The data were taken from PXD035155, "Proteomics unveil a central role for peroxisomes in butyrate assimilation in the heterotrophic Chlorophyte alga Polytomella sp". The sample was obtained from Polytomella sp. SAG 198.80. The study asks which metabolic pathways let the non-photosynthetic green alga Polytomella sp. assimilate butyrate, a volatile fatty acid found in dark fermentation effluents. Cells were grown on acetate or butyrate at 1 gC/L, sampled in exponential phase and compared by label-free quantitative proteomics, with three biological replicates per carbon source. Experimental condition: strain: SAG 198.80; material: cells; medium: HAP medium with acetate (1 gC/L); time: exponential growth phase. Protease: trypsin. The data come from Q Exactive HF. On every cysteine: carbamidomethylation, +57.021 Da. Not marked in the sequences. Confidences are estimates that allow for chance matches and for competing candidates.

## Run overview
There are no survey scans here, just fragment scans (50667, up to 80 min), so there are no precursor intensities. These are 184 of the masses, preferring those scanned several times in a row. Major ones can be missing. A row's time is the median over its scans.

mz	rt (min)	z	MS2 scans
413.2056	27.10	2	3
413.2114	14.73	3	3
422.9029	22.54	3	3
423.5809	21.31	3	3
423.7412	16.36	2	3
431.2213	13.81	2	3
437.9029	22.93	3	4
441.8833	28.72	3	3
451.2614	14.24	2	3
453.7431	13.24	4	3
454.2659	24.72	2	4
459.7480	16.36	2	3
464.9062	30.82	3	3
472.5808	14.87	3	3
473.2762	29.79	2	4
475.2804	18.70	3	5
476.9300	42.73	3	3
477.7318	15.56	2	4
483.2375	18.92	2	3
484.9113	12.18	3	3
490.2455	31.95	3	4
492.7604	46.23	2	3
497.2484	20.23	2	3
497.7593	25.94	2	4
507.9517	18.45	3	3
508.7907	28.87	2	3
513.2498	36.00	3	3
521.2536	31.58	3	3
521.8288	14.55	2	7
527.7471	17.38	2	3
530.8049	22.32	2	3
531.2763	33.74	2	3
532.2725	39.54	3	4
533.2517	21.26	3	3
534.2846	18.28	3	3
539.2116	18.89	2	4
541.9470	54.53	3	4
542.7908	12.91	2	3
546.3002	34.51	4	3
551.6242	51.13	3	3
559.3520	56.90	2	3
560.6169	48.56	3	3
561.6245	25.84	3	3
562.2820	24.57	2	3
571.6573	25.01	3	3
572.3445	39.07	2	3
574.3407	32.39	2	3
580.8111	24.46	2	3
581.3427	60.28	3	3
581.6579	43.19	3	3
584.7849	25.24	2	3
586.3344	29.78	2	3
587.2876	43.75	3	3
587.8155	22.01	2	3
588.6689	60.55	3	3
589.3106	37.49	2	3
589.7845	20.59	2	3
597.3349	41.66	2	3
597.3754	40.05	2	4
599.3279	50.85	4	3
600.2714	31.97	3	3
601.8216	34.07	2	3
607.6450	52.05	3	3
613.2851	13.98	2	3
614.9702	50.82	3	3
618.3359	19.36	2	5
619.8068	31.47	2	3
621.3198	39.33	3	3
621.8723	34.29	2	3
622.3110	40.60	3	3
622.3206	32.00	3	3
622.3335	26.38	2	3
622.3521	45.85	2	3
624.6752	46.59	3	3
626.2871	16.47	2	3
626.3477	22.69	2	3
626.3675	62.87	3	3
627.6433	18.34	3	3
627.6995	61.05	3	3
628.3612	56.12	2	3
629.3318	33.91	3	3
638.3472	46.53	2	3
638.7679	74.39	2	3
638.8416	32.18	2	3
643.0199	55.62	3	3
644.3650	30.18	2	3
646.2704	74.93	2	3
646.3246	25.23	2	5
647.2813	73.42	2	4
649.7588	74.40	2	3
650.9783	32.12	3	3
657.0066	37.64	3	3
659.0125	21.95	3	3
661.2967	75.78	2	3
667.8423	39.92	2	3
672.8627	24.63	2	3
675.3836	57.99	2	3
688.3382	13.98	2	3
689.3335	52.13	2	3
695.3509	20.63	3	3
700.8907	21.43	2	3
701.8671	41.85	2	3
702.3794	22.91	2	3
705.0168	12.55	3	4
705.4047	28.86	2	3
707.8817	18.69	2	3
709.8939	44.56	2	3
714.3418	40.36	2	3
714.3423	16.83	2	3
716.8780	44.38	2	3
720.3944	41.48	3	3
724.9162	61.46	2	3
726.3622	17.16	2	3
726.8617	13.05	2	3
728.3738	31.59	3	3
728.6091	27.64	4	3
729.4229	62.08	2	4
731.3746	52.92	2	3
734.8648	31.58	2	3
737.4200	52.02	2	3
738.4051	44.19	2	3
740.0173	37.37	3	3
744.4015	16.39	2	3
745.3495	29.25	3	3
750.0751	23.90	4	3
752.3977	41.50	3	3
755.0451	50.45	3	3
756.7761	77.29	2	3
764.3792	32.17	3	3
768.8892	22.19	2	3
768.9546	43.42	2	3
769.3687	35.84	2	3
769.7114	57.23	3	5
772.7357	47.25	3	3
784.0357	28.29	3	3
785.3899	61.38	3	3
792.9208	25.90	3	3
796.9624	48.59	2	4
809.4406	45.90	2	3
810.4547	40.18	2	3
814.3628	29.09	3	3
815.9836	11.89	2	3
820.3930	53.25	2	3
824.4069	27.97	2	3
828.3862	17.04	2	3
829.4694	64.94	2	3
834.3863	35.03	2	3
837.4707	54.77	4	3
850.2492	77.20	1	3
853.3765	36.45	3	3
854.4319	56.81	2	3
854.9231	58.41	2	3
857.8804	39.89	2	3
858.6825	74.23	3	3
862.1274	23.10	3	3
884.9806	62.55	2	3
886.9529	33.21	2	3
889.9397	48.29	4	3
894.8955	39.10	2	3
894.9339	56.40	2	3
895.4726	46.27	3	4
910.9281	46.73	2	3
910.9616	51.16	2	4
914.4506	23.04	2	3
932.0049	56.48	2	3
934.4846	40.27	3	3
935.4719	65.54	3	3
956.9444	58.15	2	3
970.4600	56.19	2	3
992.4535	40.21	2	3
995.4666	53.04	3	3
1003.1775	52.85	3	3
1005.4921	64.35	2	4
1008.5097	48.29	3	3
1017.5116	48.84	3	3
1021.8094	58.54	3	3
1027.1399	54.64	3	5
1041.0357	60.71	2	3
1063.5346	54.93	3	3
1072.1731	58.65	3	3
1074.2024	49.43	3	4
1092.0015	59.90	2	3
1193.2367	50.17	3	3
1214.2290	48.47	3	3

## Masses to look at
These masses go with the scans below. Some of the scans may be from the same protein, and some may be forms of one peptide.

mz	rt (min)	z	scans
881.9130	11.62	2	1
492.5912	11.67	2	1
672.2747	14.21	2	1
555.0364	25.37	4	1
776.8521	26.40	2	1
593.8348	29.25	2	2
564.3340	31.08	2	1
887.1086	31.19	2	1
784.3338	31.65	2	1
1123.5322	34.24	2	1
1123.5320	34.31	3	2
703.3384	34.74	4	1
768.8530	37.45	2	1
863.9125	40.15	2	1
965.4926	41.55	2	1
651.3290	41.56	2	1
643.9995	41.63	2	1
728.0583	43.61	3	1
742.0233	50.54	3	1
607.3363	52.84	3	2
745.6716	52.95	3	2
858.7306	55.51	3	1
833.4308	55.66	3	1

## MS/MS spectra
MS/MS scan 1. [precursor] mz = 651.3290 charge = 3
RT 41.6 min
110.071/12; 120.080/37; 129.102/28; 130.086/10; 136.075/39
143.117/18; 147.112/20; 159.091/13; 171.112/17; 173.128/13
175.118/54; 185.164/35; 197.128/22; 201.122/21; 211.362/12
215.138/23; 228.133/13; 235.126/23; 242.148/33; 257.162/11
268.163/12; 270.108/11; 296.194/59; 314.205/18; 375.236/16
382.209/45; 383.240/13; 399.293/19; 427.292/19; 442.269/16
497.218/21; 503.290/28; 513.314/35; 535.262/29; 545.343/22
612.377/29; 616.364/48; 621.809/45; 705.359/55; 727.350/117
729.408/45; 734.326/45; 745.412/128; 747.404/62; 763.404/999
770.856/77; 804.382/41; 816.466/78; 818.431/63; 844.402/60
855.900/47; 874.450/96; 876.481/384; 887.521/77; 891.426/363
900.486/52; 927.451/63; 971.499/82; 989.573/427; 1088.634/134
Interpretation: VAAGLSPDFTPEELQSIR with a sodium ion in place of a proton (+21.982 Da) (unlocalised) - 0.90
What each peak is: 120.080: immonium F, 143.117: a2, 171.112: b2, 175.118: y1, 242.148: b3, 375.236: y3, 503.290: y4, 616.364: y5, 727.350: y12²⁺, 745.412: y6, 770.856: y13²⁺, 855.900: y15²⁺, 874.450: y7, 891.426: y16²⁺, 971.499: y8

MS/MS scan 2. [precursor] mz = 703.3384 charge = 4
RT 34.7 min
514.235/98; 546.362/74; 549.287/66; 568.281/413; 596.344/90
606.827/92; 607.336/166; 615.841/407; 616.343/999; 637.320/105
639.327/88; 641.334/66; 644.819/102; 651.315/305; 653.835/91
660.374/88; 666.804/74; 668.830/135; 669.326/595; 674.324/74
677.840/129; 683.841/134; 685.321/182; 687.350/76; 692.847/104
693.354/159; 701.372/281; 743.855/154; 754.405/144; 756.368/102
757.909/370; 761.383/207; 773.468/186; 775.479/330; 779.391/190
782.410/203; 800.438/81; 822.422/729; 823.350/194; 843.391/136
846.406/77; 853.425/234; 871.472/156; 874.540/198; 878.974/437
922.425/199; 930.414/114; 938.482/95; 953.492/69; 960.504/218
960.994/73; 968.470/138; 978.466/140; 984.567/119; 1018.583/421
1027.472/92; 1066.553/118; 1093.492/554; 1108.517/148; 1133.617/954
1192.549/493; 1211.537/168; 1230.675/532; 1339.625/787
Interpretation: RGPAADTLADDQLFFVDTSADKEEAK - 0.90
What each peak is: 568.281: b6, 641.334: a7, 651.315: b7-H2O, 669.326: b7, 743.855: y13²⁺, 782.410: b8, 968.470: b10, 978.466: y9, 1093.492: y10, 1192.549: y11, 1339.625: y12

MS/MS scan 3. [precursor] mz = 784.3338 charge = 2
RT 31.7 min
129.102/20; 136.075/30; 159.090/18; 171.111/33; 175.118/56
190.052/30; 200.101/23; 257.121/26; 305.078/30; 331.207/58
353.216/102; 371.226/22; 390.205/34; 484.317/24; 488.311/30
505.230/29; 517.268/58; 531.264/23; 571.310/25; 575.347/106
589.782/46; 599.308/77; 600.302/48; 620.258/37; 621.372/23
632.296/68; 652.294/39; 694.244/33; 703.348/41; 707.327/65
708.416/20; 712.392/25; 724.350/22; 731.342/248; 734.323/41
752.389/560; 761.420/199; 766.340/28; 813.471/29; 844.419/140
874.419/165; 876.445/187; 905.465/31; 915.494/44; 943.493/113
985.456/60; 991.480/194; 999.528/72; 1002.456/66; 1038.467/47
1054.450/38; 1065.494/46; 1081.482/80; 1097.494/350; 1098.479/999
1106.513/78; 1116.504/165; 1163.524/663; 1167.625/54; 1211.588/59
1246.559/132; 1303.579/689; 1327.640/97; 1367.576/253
Interpretation: [+42.0106]-M[+15.9949]DFNQLEDADGVR - 0.90
What each peak is: 175.118: y1, 190.052: b1, 305.078: b2, 331.207: y3, 517.268: y5, 632.296: y6, 694.244: b5, 874.419: y8, 985.456: y9-NH3, 1246.559: y11-NH3

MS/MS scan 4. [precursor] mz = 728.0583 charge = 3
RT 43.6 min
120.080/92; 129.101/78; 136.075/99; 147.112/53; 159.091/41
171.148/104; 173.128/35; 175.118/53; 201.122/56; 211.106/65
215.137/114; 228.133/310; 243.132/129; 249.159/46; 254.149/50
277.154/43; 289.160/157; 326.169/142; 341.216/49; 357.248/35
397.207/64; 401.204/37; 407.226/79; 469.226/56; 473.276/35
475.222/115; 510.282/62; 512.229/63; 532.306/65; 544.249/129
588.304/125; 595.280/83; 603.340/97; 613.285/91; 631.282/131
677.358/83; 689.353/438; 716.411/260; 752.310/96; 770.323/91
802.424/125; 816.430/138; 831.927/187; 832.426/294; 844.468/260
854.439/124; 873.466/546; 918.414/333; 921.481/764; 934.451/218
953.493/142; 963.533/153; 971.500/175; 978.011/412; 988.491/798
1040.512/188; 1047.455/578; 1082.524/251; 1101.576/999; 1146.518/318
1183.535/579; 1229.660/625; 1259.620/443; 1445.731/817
Interpretation: VQLPDLASEKLDALTIADNR - 0.99
What each peak is: 175.118: y1, 211.106: b2-NH3, 215.137: int. LT, 228.133: b2, 289.160: y2, 326.169: int. LPD, 341.216: b3, 397.207: int. PDLA, 475.222: y4, 588.304: y5, 689.353: y6, 802.424: y7, 873.466: y8, 921.481: y17²⁺, 953.493: b9, 978.011: y18²⁺, 988.491: y9, 1101.576: y10, 1229.660: y11, 1445.731: y13
Probable second peptide in the scan: VVESYGCQLVEGVMSHEMK (3+), giving 147.112: y1, 544.249: y4, 631.282: y5, 918.414: y8, 1047.455: y9, 1146.518: y10

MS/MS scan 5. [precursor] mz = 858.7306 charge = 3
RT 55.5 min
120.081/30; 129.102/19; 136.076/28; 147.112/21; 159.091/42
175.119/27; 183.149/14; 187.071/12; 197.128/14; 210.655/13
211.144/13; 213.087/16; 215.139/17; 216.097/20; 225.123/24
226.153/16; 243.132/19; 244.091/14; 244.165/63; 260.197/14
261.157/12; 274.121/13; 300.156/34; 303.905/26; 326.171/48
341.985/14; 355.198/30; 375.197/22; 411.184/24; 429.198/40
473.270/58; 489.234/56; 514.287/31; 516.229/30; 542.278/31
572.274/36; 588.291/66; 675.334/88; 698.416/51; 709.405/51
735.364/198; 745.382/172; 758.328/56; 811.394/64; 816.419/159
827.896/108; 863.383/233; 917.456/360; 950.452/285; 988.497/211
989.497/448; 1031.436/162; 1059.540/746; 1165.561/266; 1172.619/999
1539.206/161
Interpretation: DPIYDTASWLANNYSQFDTQPK - 0.90
What each peak is: 120.081: immonium F, 129.102: y1-H2O, 136.076: immonium Y, 147.112: y1, 159.091: immonium W, 213.087: b2, 226.153: y2-H2O, 244.165: y2, 326.171: b3, 355.198: y3-NH3, 473.270: y4, 489.234: b4, 588.291: y5, 735.364: y6, 758.328: b7-H2O, 863.383: b8, 950.452: y8, 1031.436: b9-H2O

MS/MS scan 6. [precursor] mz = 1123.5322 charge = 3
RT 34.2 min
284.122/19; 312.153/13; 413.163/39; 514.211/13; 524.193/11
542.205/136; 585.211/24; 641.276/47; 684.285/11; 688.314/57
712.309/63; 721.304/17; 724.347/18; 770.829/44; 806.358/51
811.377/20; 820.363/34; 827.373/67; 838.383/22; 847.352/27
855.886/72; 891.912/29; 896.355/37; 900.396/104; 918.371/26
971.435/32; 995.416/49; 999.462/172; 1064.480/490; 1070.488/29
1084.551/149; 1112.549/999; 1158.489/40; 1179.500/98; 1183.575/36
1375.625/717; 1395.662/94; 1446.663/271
Interpretation: SSRPVEEDVIPADEEVAVAPVDPENEDVYAK - 0.90
What each peak is: 284.122: int. PAD, 312.153: int. PVD, 413.163: int. PADE, 542.205: int. PADEE, 585.211: int. PENED, 641.276: int. PADEEV, 688.314: y12²⁺, 724.347: y6, 827.373: b15²⁺, 838.383: y7, 900.396: b8, 999.462: b9, 1064.480: y9, 1084.551: a10, 1112.549: b10, 1179.500: y10, 1375.625: y12, 1395.662: b13, 1446.663: y13

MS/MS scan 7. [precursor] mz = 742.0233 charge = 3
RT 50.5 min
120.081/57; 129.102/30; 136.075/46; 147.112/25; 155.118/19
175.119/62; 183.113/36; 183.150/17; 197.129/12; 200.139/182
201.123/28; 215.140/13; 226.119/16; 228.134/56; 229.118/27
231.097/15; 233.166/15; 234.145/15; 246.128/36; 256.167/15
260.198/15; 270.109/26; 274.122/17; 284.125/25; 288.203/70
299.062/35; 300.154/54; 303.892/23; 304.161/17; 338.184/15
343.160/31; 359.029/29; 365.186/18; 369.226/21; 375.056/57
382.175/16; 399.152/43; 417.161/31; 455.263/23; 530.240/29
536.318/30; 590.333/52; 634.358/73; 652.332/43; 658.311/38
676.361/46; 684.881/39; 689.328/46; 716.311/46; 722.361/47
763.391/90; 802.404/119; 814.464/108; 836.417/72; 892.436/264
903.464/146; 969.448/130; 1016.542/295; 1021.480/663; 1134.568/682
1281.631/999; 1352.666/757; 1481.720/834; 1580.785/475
Interpretation: NIDATEVEAFIEEETTKER - 0.99
What each peak is: 120.081: immonium F, 175.119: y1, 200.139: a2, 201.123: int. ID-CO, 228.134: b2, 229.118: int. ID, 231.097: int. TE, 300.154: int. IDA, 304.161: y2, 343.160: b3, 417.161: int. DATE, 634.358: y5, 763.391: y6, 892.436: y7, 1021.480: y8, 1134.568: y9, 1281.631: y10, 1352.666: y11, 1481.720: y12, 1580.785: y13

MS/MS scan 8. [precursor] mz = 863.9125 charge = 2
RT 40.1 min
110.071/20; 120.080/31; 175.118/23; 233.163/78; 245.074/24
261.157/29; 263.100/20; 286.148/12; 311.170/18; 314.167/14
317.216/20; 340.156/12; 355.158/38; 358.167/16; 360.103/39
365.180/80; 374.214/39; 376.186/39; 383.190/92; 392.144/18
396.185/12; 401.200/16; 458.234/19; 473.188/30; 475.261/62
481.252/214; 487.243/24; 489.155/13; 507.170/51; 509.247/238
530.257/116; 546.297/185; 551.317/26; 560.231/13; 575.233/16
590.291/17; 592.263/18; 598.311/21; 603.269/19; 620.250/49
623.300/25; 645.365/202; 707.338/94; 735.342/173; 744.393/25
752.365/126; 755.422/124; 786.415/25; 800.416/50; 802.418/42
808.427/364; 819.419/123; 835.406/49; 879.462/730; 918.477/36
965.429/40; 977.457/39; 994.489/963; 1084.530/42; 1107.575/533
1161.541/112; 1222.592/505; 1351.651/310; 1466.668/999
Interpretation: LFDEDLDAYVATAQR - 0.99
What each peak is: 120.080: immonium F, 175.118: y1, 233.163: a2, 245.074: int. DE, 261.157: b2, 263.100: int. FD, 286.148: y2-NH3, 360.103: int. DED, 374.214: y3, 376.186: b3, 392.144: int. FDE, 458.234: y4-NH3, 473.188: int. DEDL, 475.261: y4, 507.170: int. FDED, 546.297: y5, 620.250: b5, 645.365: y6, 808.427: y7, 879.462: y8, 977.457: y9-NH3, 994.489: y9, 1107.575: y10, 1222.592: y11, 1351.651: y12, 1466.668: y13

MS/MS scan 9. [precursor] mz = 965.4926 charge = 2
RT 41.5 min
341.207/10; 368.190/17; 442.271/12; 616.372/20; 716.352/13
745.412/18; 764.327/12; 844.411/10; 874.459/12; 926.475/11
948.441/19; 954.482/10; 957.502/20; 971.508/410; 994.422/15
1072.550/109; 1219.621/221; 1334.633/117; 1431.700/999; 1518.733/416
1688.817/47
Relative to scan 1, the neutral mass is about 21.99 Da lighter. Shared peaks include that scan's y5, y6, y7 and y8. Shifted by that mass, divided by the ion's charge: that scan's y12²⁺ to 716.352.
Interpretation: VAAGLSPDFTPEELQSIR - 0.99
What each peak is: 616.372: y5, 716.352: y12²⁺, 745.412: y6, 874.459: y7, 954.482: y8-NH3, 971.508: y8, 1072.550: y9, 1219.621: y10, 1334.633: y11, 1431.700: y12, 1518.733: y13, 1688.817: y15

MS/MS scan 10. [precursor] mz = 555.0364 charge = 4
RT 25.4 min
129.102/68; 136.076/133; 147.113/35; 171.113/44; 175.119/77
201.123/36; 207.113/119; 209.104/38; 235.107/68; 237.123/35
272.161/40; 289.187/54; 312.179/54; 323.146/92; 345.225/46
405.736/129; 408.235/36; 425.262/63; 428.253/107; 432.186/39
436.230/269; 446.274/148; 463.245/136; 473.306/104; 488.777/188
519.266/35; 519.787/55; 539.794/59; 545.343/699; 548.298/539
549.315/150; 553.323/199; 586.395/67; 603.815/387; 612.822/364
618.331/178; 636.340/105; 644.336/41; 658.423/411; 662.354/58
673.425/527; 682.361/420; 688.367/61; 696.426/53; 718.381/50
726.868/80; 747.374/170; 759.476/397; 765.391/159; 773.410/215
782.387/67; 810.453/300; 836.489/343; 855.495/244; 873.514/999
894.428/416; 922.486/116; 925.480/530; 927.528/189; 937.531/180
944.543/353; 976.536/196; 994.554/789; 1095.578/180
Interpretation: AHNLLSEEVEGLDKEQIHR - 0.99
What each peak is: 171.113: int. GL, 175.119: y1, 201.123: int. LS, 209.104: b2, 312.179: y2, 323.146: b3, 405.736: y6²⁺, 408.235: y3-NH3, 425.262: y3, 428.253: int. NLLS, 436.230: b4, 463.245: y7²⁺, 519.787: y8²⁺, 539.794: y9-NH3²⁺, 548.298: y9²⁺, 549.315: b5, 553.323: y4, 603.815: y10-H2O²⁺, 612.822: y10²⁺, 618.331: b6-H2O, 636.340: b6, 662.354: y11²⁺, 682.361: y5, 726.868: y12²⁺, 747.374: b7-H2O, 765.391: b7, 782.387: y13-H2O²⁺, 810.453: y6, 894.428: b8, 925.480: y7, 1095.578: y9

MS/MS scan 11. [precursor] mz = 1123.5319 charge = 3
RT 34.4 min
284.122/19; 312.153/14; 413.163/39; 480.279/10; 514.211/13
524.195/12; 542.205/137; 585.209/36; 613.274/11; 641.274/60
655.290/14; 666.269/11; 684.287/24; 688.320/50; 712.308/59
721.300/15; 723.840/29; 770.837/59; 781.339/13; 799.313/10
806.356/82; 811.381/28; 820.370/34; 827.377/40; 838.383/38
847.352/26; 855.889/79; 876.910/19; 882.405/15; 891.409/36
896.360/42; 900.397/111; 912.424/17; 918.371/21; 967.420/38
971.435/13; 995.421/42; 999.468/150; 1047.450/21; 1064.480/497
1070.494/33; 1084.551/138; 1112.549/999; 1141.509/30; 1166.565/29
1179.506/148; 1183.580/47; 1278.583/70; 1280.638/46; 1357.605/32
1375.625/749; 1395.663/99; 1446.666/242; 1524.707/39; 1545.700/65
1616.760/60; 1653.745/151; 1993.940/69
The same precursor as scan 6 and at about the same time. Recurring here: scan 6's b13, b15²⁺, y7, y9, y10, y12, y12²⁺ and y13.
Interpretation: SSRPVEEDVIPADEEVAVAPVDPENEDVYAK - 0.99
What each peak is: 284.122: int. PAD, 312.153: int. PVD, 413.163: int. PADE, 480.279: y4, 542.205: int. PADEE, 585.209: int. PENED, 641.274: int. PADEEV, 688.320: y12²⁺, 723.840: y13²⁺, 820.370: y7-H2O, 827.377: b15²⁺, 838.383: y7, 876.910: b16²⁺, 900.397: b8, 912.424: b17²⁺, 967.420: y8, 999.468: b9, 1047.450: y9-NH3, 1064.480: y9, 1084.551: a10, 1112.549: b10, 1179.506: y10, 1278.583: y11, 1280.638: b12, 1357.605: y12-H2O, 1375.625: y12, 1395.663: b13, 1446.666: y13, 1524.707: b14, 1616.760: y15, 1653.745: b15, 1993.940: b19

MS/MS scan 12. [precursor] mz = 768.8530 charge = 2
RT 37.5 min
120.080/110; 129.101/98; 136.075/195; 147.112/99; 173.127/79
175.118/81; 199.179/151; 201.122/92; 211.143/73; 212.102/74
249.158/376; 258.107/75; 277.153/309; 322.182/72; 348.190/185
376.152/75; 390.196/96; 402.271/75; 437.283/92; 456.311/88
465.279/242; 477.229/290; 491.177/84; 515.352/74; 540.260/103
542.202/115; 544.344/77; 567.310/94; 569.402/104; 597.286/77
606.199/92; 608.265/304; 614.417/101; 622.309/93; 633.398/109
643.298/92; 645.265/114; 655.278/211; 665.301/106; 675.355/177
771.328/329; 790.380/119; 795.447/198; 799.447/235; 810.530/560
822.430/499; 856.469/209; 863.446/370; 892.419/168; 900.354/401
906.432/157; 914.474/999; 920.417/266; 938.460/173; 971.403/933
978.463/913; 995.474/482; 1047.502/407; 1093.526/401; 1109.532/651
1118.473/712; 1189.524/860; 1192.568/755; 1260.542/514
Interpretation: LYAAFAEYMSNEK - 0.99
What each peak is: 120.080: immonium F, 129.101: y1-H2O, 136.075: immonium Y, 147.112: y1, 249.158: a2, 277.153: b2, 348.190: b3, 390.196: y3, 477.229: y4, 608.265: y5, 771.328: y6, 971.403: y8, 1118.473: y9, 1189.524: y10, 1260.542: y11

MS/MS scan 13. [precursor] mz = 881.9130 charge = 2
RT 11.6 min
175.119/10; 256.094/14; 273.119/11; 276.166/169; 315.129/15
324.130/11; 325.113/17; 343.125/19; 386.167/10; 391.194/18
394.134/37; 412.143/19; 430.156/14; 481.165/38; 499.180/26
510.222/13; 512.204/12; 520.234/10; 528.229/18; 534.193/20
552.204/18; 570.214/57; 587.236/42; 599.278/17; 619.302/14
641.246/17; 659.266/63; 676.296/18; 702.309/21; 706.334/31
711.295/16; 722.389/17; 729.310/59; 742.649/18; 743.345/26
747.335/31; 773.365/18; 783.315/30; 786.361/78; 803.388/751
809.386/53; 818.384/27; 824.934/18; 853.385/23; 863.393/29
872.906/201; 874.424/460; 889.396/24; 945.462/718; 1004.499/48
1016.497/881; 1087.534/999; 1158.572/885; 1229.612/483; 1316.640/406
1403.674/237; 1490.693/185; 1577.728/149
Interpretation: QGSSSSAAAAAAPSVEDTR - 0.99
What each peak is: 175.119: y1, 256.094: b3-NH3, 273.119: b3, 276.166: y2, 343.125: b4-NH3, 391.194: y3, 430.156: b5-NH3, 520.234: y4, 528.229: int. PSVED, 587.236: b7-H2O, 619.302: y5, 659.266: b8-NH3, 706.334: y6, 729.310: b9-H2O, 786.361: y7-NH3, 803.388: y7, 872.906: p-H2O²⁺, 874.424: y8, 889.396: b11, 945.462: y9, 1016.497: y10, 1087.534: y11, 1158.572: y12, 1229.612: y13, 1316.640: y14, 1403.674: y15, 1490.693: y16, 1577.728: y17

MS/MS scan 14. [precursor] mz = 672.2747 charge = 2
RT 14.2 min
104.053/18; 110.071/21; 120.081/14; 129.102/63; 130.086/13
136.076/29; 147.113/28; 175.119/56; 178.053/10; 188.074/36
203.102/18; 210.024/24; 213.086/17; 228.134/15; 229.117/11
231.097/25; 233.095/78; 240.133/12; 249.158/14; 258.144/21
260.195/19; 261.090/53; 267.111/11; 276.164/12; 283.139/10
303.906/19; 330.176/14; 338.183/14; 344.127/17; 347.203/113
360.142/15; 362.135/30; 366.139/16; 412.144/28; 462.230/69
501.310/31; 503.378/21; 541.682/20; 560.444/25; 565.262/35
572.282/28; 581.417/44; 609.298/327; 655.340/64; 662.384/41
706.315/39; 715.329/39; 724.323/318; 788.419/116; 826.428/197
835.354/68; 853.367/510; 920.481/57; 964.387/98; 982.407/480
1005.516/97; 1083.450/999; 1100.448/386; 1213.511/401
Interpretation: METEEDFDATR - 0.99
What each peak is: 104.053: immonium M, 120.081: immonium F, 175.119: y1, 203.102: int. ET-CO, 213.086: int. ET-H2O, 231.097: int. ET, 233.095: a2, 261.090: b2, 276.164: y2, 330.176: y3-NH3, 344.127: b3-H2O, 347.203: y3, 362.135: b3, 462.230: y4, 609.298: y5, 706.315: y6-H2O, 724.323: y6, 835.354: y7-H2O, 853.367: y7, 982.407: y8, 1083.450: y9

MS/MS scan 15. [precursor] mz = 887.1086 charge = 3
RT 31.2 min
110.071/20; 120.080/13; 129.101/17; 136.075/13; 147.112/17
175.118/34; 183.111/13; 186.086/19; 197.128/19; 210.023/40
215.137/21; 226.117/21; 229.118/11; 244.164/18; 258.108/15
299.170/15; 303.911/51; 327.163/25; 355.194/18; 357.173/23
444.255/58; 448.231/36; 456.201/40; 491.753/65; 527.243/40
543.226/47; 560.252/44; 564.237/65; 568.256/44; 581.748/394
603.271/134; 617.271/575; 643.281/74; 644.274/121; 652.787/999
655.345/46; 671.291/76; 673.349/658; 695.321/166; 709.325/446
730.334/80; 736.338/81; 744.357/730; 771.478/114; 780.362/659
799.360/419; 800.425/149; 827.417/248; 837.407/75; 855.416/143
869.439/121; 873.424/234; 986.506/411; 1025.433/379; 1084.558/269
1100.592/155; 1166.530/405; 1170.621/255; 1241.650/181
Interpretation: NAGYHQQPEHAALAALLEAPQTEAK isolated at M+1 - 0.99
What each peak is: 110.071: immonium H, 129.101: y1-H2O, 136.075: immonium Y, 147.112: y1, 186.086: b2, 226.117: int. QP, 327.163: int. PQT, 448.231: y4, 527.243: int. PQTEA, 543.226: b5, 581.748: b10²⁺, 617.271: b11²⁺, 644.274: b12-NH3²⁺, 652.787: b12²⁺, 655.345: y6-H2O, 671.291: b6, 673.349: y6, 709.325: b13²⁺, 736.338: b14-NH3²⁺, 780.362: b15²⁺, 855.416: y8-H2O, 873.424: y8, 986.506: y9, 1025.433: b9, 1170.621: y11, 1241.650: y12

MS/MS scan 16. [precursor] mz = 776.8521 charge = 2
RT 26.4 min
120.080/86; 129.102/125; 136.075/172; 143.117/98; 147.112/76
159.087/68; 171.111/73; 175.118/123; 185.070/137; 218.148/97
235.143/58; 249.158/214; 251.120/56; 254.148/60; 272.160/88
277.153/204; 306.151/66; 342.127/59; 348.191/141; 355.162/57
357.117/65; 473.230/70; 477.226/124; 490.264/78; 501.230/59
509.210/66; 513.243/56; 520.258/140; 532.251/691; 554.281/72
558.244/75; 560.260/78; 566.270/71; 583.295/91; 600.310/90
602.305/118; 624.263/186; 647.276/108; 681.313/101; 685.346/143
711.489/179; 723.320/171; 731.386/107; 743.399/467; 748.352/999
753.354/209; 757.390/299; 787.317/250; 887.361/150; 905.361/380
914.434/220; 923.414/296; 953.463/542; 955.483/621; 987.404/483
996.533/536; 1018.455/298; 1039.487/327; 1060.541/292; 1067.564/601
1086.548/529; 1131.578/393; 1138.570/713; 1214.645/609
Relative to scan 12, this peptide measures about 16.00 Da heavier. Shared peaks include that scan's b2, b3, y1 and y4. Moved by the same mass: that scan's y5 to 624.263, y6 to 787.317, y8 to 987.404.
Interpretation: LYAAFAEYM[+15.9949]SNEK - 0.99
What each peak is: 120.080: immonium F, 129.102: y1-H2O, 136.075: immonium Y, 147.112: y1, 249.158: a2, 277.153: b2, 348.191: b3, 477.226: y4, 560.260: y5-CH4SO, 624.263: y5, 748.352: b7-H2O, 787.317: y6, 987.404: y8

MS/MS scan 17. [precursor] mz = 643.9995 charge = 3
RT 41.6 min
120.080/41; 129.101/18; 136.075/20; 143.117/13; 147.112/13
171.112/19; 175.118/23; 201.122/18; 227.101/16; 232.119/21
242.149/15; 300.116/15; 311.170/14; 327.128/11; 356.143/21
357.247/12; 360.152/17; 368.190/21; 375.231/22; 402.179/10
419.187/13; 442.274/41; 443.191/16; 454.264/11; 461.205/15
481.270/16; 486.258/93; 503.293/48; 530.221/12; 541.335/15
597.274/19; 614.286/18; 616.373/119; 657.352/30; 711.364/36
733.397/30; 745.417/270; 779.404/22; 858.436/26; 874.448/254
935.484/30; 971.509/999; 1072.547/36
Same neutral mass as scan 9, in a different charge state and at about the same time. Recurring here: scan 9's y5, y6, y7, y8 and y9.
Interpretation: VAAGLSPDFTPEELQSIR - 0.99
What each peak is: 120.080: immonium F, 143.117: a2, 171.112: b2, 175.118: y1, 201.122: int. LS, 227.101: int. PE, 242.149: b3, 300.116: int. SPD, 356.143: int. PEE, 360.152: int. PDF, 375.231: y3, 481.270: b6-H2O, 486.258: y8²⁺, 503.293: y4, 616.373: y5, 711.364: b8, 745.417: y6, 858.436: b9, 874.448: y7, 971.509: y8, 1072.547: y9

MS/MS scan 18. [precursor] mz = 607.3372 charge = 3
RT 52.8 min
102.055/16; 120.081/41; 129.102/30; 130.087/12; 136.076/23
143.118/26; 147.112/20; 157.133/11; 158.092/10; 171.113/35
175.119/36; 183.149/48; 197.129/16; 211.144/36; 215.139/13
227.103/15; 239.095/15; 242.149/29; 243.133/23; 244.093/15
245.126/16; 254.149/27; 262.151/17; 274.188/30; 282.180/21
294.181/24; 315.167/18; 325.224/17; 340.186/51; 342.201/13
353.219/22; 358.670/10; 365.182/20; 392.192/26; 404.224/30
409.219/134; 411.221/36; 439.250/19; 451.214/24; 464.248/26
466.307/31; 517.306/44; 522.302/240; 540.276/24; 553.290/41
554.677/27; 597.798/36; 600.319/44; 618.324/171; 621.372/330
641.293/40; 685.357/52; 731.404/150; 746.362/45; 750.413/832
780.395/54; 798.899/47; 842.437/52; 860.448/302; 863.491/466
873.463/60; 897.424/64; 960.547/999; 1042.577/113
Interpretation: YKGTPALEPLEVIFSR - 0.99
What each peak is: 102.055: immonium E, 120.081: immonium F, 136.076: immonium Y, 158.092: y1-NH3, 175.119: y1, 183.149: int. PL-CO, 211.144: int. PL, 215.139: int. LE-CO, 227.103: int. EP, 243.133: int. LE, 245.126: y2-NH3, 262.151: y2, 282.180: int. PAL, 340.186: int. LEP, 342.201: int. LEV, 392.192: y3-NH3, 409.219: y3, 411.221: int. PALE, 522.302: y4, 600.319: b11²⁺, 618.324: b6, 621.372: y5, 731.404: b7, 750.413: y6, 842.437: b8-H2O, 860.448: b8, 863.491: y7, 960.547: y8

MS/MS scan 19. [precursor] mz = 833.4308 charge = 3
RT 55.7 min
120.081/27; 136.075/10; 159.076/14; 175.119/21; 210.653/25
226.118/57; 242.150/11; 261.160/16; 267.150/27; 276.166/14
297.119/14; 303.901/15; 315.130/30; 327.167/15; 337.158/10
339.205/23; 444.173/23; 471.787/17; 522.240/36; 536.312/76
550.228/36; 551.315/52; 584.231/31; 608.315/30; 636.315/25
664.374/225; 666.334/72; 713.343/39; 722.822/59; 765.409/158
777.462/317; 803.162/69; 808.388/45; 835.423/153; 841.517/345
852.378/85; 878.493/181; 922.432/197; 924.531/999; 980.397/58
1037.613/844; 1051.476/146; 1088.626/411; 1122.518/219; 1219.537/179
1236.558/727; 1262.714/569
Interpretation: DAQESALHAQANPQLFLQFITR - 0.99
What each peak is: 120.081: immonium F, 159.076: a2, 175.119: y1, 226.118: int. PQ, 242.150: int. QL, 261.160: int. LF, 276.166: y2, 297.119: b3-H2O, 315.130: b3, 339.205: int. PQL, 444.173: b4, 536.312: y4, 584.231: b6-H2O, 664.374: y5, 722.822: b14-NH3²⁺, 777.462: y6, 852.378: b8, 924.531: y7, 1037.613: y8, 1051.476: b10, 1122.518: b11, 1219.537: b12-NH3, 1236.558: b12, 1262.714: y10

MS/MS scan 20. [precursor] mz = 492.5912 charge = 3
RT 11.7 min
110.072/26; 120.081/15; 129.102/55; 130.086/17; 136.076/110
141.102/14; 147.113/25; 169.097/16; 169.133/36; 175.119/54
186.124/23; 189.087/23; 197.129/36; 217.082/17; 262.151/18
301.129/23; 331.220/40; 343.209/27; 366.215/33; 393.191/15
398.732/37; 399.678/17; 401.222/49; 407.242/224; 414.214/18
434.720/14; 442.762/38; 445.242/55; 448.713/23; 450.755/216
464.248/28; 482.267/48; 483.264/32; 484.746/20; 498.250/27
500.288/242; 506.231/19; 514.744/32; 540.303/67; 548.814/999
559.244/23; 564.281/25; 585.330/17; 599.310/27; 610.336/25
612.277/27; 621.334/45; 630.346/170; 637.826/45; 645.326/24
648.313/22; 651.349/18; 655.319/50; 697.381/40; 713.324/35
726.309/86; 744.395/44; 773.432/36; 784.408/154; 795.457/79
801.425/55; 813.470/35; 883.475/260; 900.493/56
Interpretation: DTYPVVSSQRPAR - 0.99
What each peak is: 136.076: immonium Y, 141.102: int. PA-CO, 169.097: int. PA, 169.133: int. PV-CO, 175.119: y1, 189.087: a2, 197.129: int. PV, 217.082: b2, 343.209: y3, 366.215: y10³⁺, 401.222: y7²⁺, 450.755: y8²⁺, 500.288: y9²⁺, 540.303: y10-NH3²⁺, 548.814: y10²⁺, 610.336: y5-NH3, 630.346: y11²⁺, 697.381: y6-NH3, 784.408: y7-NH3, 801.425: y7, 883.475: y8-NH3, 900.493: y8

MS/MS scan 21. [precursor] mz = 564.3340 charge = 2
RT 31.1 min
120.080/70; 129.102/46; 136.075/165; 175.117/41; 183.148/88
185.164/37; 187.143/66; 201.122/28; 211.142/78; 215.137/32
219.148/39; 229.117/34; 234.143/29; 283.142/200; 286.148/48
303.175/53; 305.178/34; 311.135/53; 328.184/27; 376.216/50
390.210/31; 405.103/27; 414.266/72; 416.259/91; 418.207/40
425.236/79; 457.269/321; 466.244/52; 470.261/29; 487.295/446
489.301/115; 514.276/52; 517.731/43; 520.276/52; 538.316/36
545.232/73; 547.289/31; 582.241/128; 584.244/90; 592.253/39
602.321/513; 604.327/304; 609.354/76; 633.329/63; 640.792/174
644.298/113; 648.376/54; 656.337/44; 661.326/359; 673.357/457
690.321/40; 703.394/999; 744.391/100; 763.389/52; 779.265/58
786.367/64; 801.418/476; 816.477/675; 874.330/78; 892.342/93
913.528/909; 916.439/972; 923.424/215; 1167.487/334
Interpretation: ITPLVDLAASK - 0.99
What each peak is: 129.102: y1-H2O, 187.143: a2, 215.137: b2, 234.143: y2, 305.178: y3, 328.184: int. LVD, 376.216: y4, 425.236: int. PLVD, 457.269: y9²⁺, 489.301: y5, 538.316: int. PLVDL, 604.327: y6, 609.354: int. PLVDLA, 703.394: y7, 816.477: y8, 913.528: y9

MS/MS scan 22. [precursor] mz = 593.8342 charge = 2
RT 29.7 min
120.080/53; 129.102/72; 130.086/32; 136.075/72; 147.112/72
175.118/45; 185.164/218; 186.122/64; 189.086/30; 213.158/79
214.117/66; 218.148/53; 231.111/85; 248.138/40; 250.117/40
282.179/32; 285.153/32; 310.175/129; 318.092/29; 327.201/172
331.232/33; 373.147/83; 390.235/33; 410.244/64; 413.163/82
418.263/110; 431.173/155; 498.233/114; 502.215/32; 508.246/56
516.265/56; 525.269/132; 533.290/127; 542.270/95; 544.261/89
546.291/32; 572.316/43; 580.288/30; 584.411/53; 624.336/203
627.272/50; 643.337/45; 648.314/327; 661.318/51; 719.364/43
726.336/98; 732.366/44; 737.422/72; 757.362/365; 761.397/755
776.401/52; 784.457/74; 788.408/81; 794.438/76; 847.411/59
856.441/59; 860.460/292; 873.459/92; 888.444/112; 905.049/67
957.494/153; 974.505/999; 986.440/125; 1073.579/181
Interpretation: IVNVLDDSLAK - 0.99
What each peak is: 129.102: y1-H2O, 130.086: y1-NH3, 147.112: y1, 185.164: a2, 186.122: int. VN-CO, 213.158: b2, 214.117: int. VN, 218.148: y2, 310.175: b3-NH3, 318.092: int. DDS, 327.201: b3, 331.232: y3, 418.263: y4, 431.173: int. LDDS, 516.265: y5-NH3, 533.290: y5, 648.314: y6, 761.397: y7, 856.441: b8, 860.460: y8, 974.505: y9, 1073.579: y10

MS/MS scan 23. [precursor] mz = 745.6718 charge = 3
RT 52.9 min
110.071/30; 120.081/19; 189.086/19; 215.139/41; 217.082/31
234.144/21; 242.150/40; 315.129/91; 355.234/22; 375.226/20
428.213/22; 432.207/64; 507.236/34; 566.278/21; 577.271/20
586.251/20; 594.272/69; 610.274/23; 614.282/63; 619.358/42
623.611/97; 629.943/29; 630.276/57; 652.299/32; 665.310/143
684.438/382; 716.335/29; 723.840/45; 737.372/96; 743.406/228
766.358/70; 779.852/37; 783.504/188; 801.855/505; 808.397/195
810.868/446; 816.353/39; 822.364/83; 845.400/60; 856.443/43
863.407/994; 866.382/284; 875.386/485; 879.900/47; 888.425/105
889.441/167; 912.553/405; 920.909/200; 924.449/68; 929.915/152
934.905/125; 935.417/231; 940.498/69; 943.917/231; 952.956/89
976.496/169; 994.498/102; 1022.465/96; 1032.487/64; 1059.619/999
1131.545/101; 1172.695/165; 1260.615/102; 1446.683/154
Interpretation: TDDGAETVWEHWATNFVEK - 0.90
What each peak is: 110.071: immonium H, 120.081: immonium F, 189.086: a2, 217.082: b2, 375.226: y3, 566.278: y9²⁺, 723.840: y11²⁺, 737.372: y6, 879.900: y14-NH3²⁺, 888.425: y14²⁺, 976.496: y8-H2O, 994.498: y8, 1131.545: y9, 1260.615: y10, 1446.683: y11

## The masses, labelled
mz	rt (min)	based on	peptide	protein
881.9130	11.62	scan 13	QGSSSSAAAAAAPSVEDTR	Uncharacterized protein (A0A7S0V0L4)
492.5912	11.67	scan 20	DTYPVVSSQRPAR	Protein transport protein SEC23 (A0A7S0V7B9)
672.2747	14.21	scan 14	METEEDFDATR	Protein transport protein SEC23 (A0A7S0V7B9)
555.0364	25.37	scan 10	AHNLLSEEVEGLDKEQIHR	Small ribosomal subunit protein uS9c (A0A7S0V1V1)
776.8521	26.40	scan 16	LYAAFAEYM[+15.9949]SNEK	Uncharacterized protein (A0A7S0V0L4)
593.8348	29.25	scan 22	IVNVLDDSLAK	Uncharacterized protein (A0A7S0V0L4)
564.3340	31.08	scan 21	ITPLVDLAASK	Uncharacterized protein (A0A7S0V0L4)
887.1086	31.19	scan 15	NAGYHQQPEHAALAALLEAPQTEAK isolated at M+1	Protein transport protein SEC23 (A0A7S0V7B9)
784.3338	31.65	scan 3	[+42.0106]-M[+15.9949]DFNQLEDADGVR	Protein transport protein SEC23 (A0A7S0V7B9)
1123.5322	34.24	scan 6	SSRPVEEDVIPADEEVAVAPVDPENEDVYAK	Uncharacterized protein (A0A7S0V0L4)
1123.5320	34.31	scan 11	SSRPVEEDVIPADEEVAVAPVDPENEDVYAK	Uncharacterized protein (A0A7S0V0L4)
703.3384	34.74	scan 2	RGPAADTLADDQLFFVDTSADKEEAK	Ribosome biogenesis protein NOP53 (A0A7S0VWI6)
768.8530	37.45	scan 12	LYAAFAEYMSNEK	Uncharacterized protein (A0A7S0V0L4)
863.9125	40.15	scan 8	LFDEDLDAYVATAQR	Uncharacterized protein (A0A7S0V0L4)
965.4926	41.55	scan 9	VAAGLSPDFTPEELQSIR	Uncharacterized protein (A0A7S0V0L4)
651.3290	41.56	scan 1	VAAGLSPDFTPEELQSIR, carrying a sodium ion in place of a proton (+21.982 Da) at an undetermined site	Uncharacterized protein (A0A7S0V0L4)
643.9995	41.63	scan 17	VAAGLSPDFTPEELQSIR	Uncharacterized protein (A0A7S0V0L4)
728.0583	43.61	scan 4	VQLPDLASEKLDALTIADNR	Small ribosomal subunit protein uS9c (A0A7S0V1V1)
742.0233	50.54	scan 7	NIDATEVEAFIEEETTKER	Ribosome biogenesis protein NOP53 (A0A7S0VWI6)
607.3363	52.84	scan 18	YKGTPALEPLEVIFSR	Small ribosomal subunit protein uS9c (A0A7S0V1V1)
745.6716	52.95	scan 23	TDDGAETVWEHWATNFVEK	Small ribosomal subunit protein uS9c (A0A7S0V1V1)
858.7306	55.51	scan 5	DPIYDTASWLANNYSQFDTQPK	Uncharacterized protein (A0A7S0V0L4)
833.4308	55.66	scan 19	DAQESALHAQANPQLFLQFITR	Protein transport protein SEC23 (A0A7S0V7B9)

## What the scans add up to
- Scans 1, 5, 6, 8, 9, 11, 12, 13, 16, 17, 21 and 22: 8 peptides of Uncharacterized protein (PPAR00522_LOCUS12824, A0A7S0V0L4, Polytomella parva). These scans cover residues 119-140, 161-173, 197-214, 242-272, 289-307, 439-449, 608-622 and 647-657 of its 673 residues.
- Scans 2 and 7: 2 peptides of Ribosome biogenesis protein NOP53 (PPAR00522_LOCUS21871, A0A7S0VWI6, Polytomella parva). These scans cover residues 17-61 of its 452 residues.
- Scans 3, 14, 15, 19 and 20: 5 peptides of Protein transport protein SEC23 (PPAR00522_LOCUS14094, A0A7S0V7B9, Polytomella parva). These scans cover residues 1-13, 247-259, 505-526, 575-585 and 710-734 of its 801 residues.
- Scans 4, 10, 18 and 23: 4 peptides of Small ribosomal subunit protein uS9c (PPAR00522_LOCUS11682, A0A7S0V1V1, Polytomella parva). These scans cover residues 103-121, 183-217 and 341-360 of its 381 residues.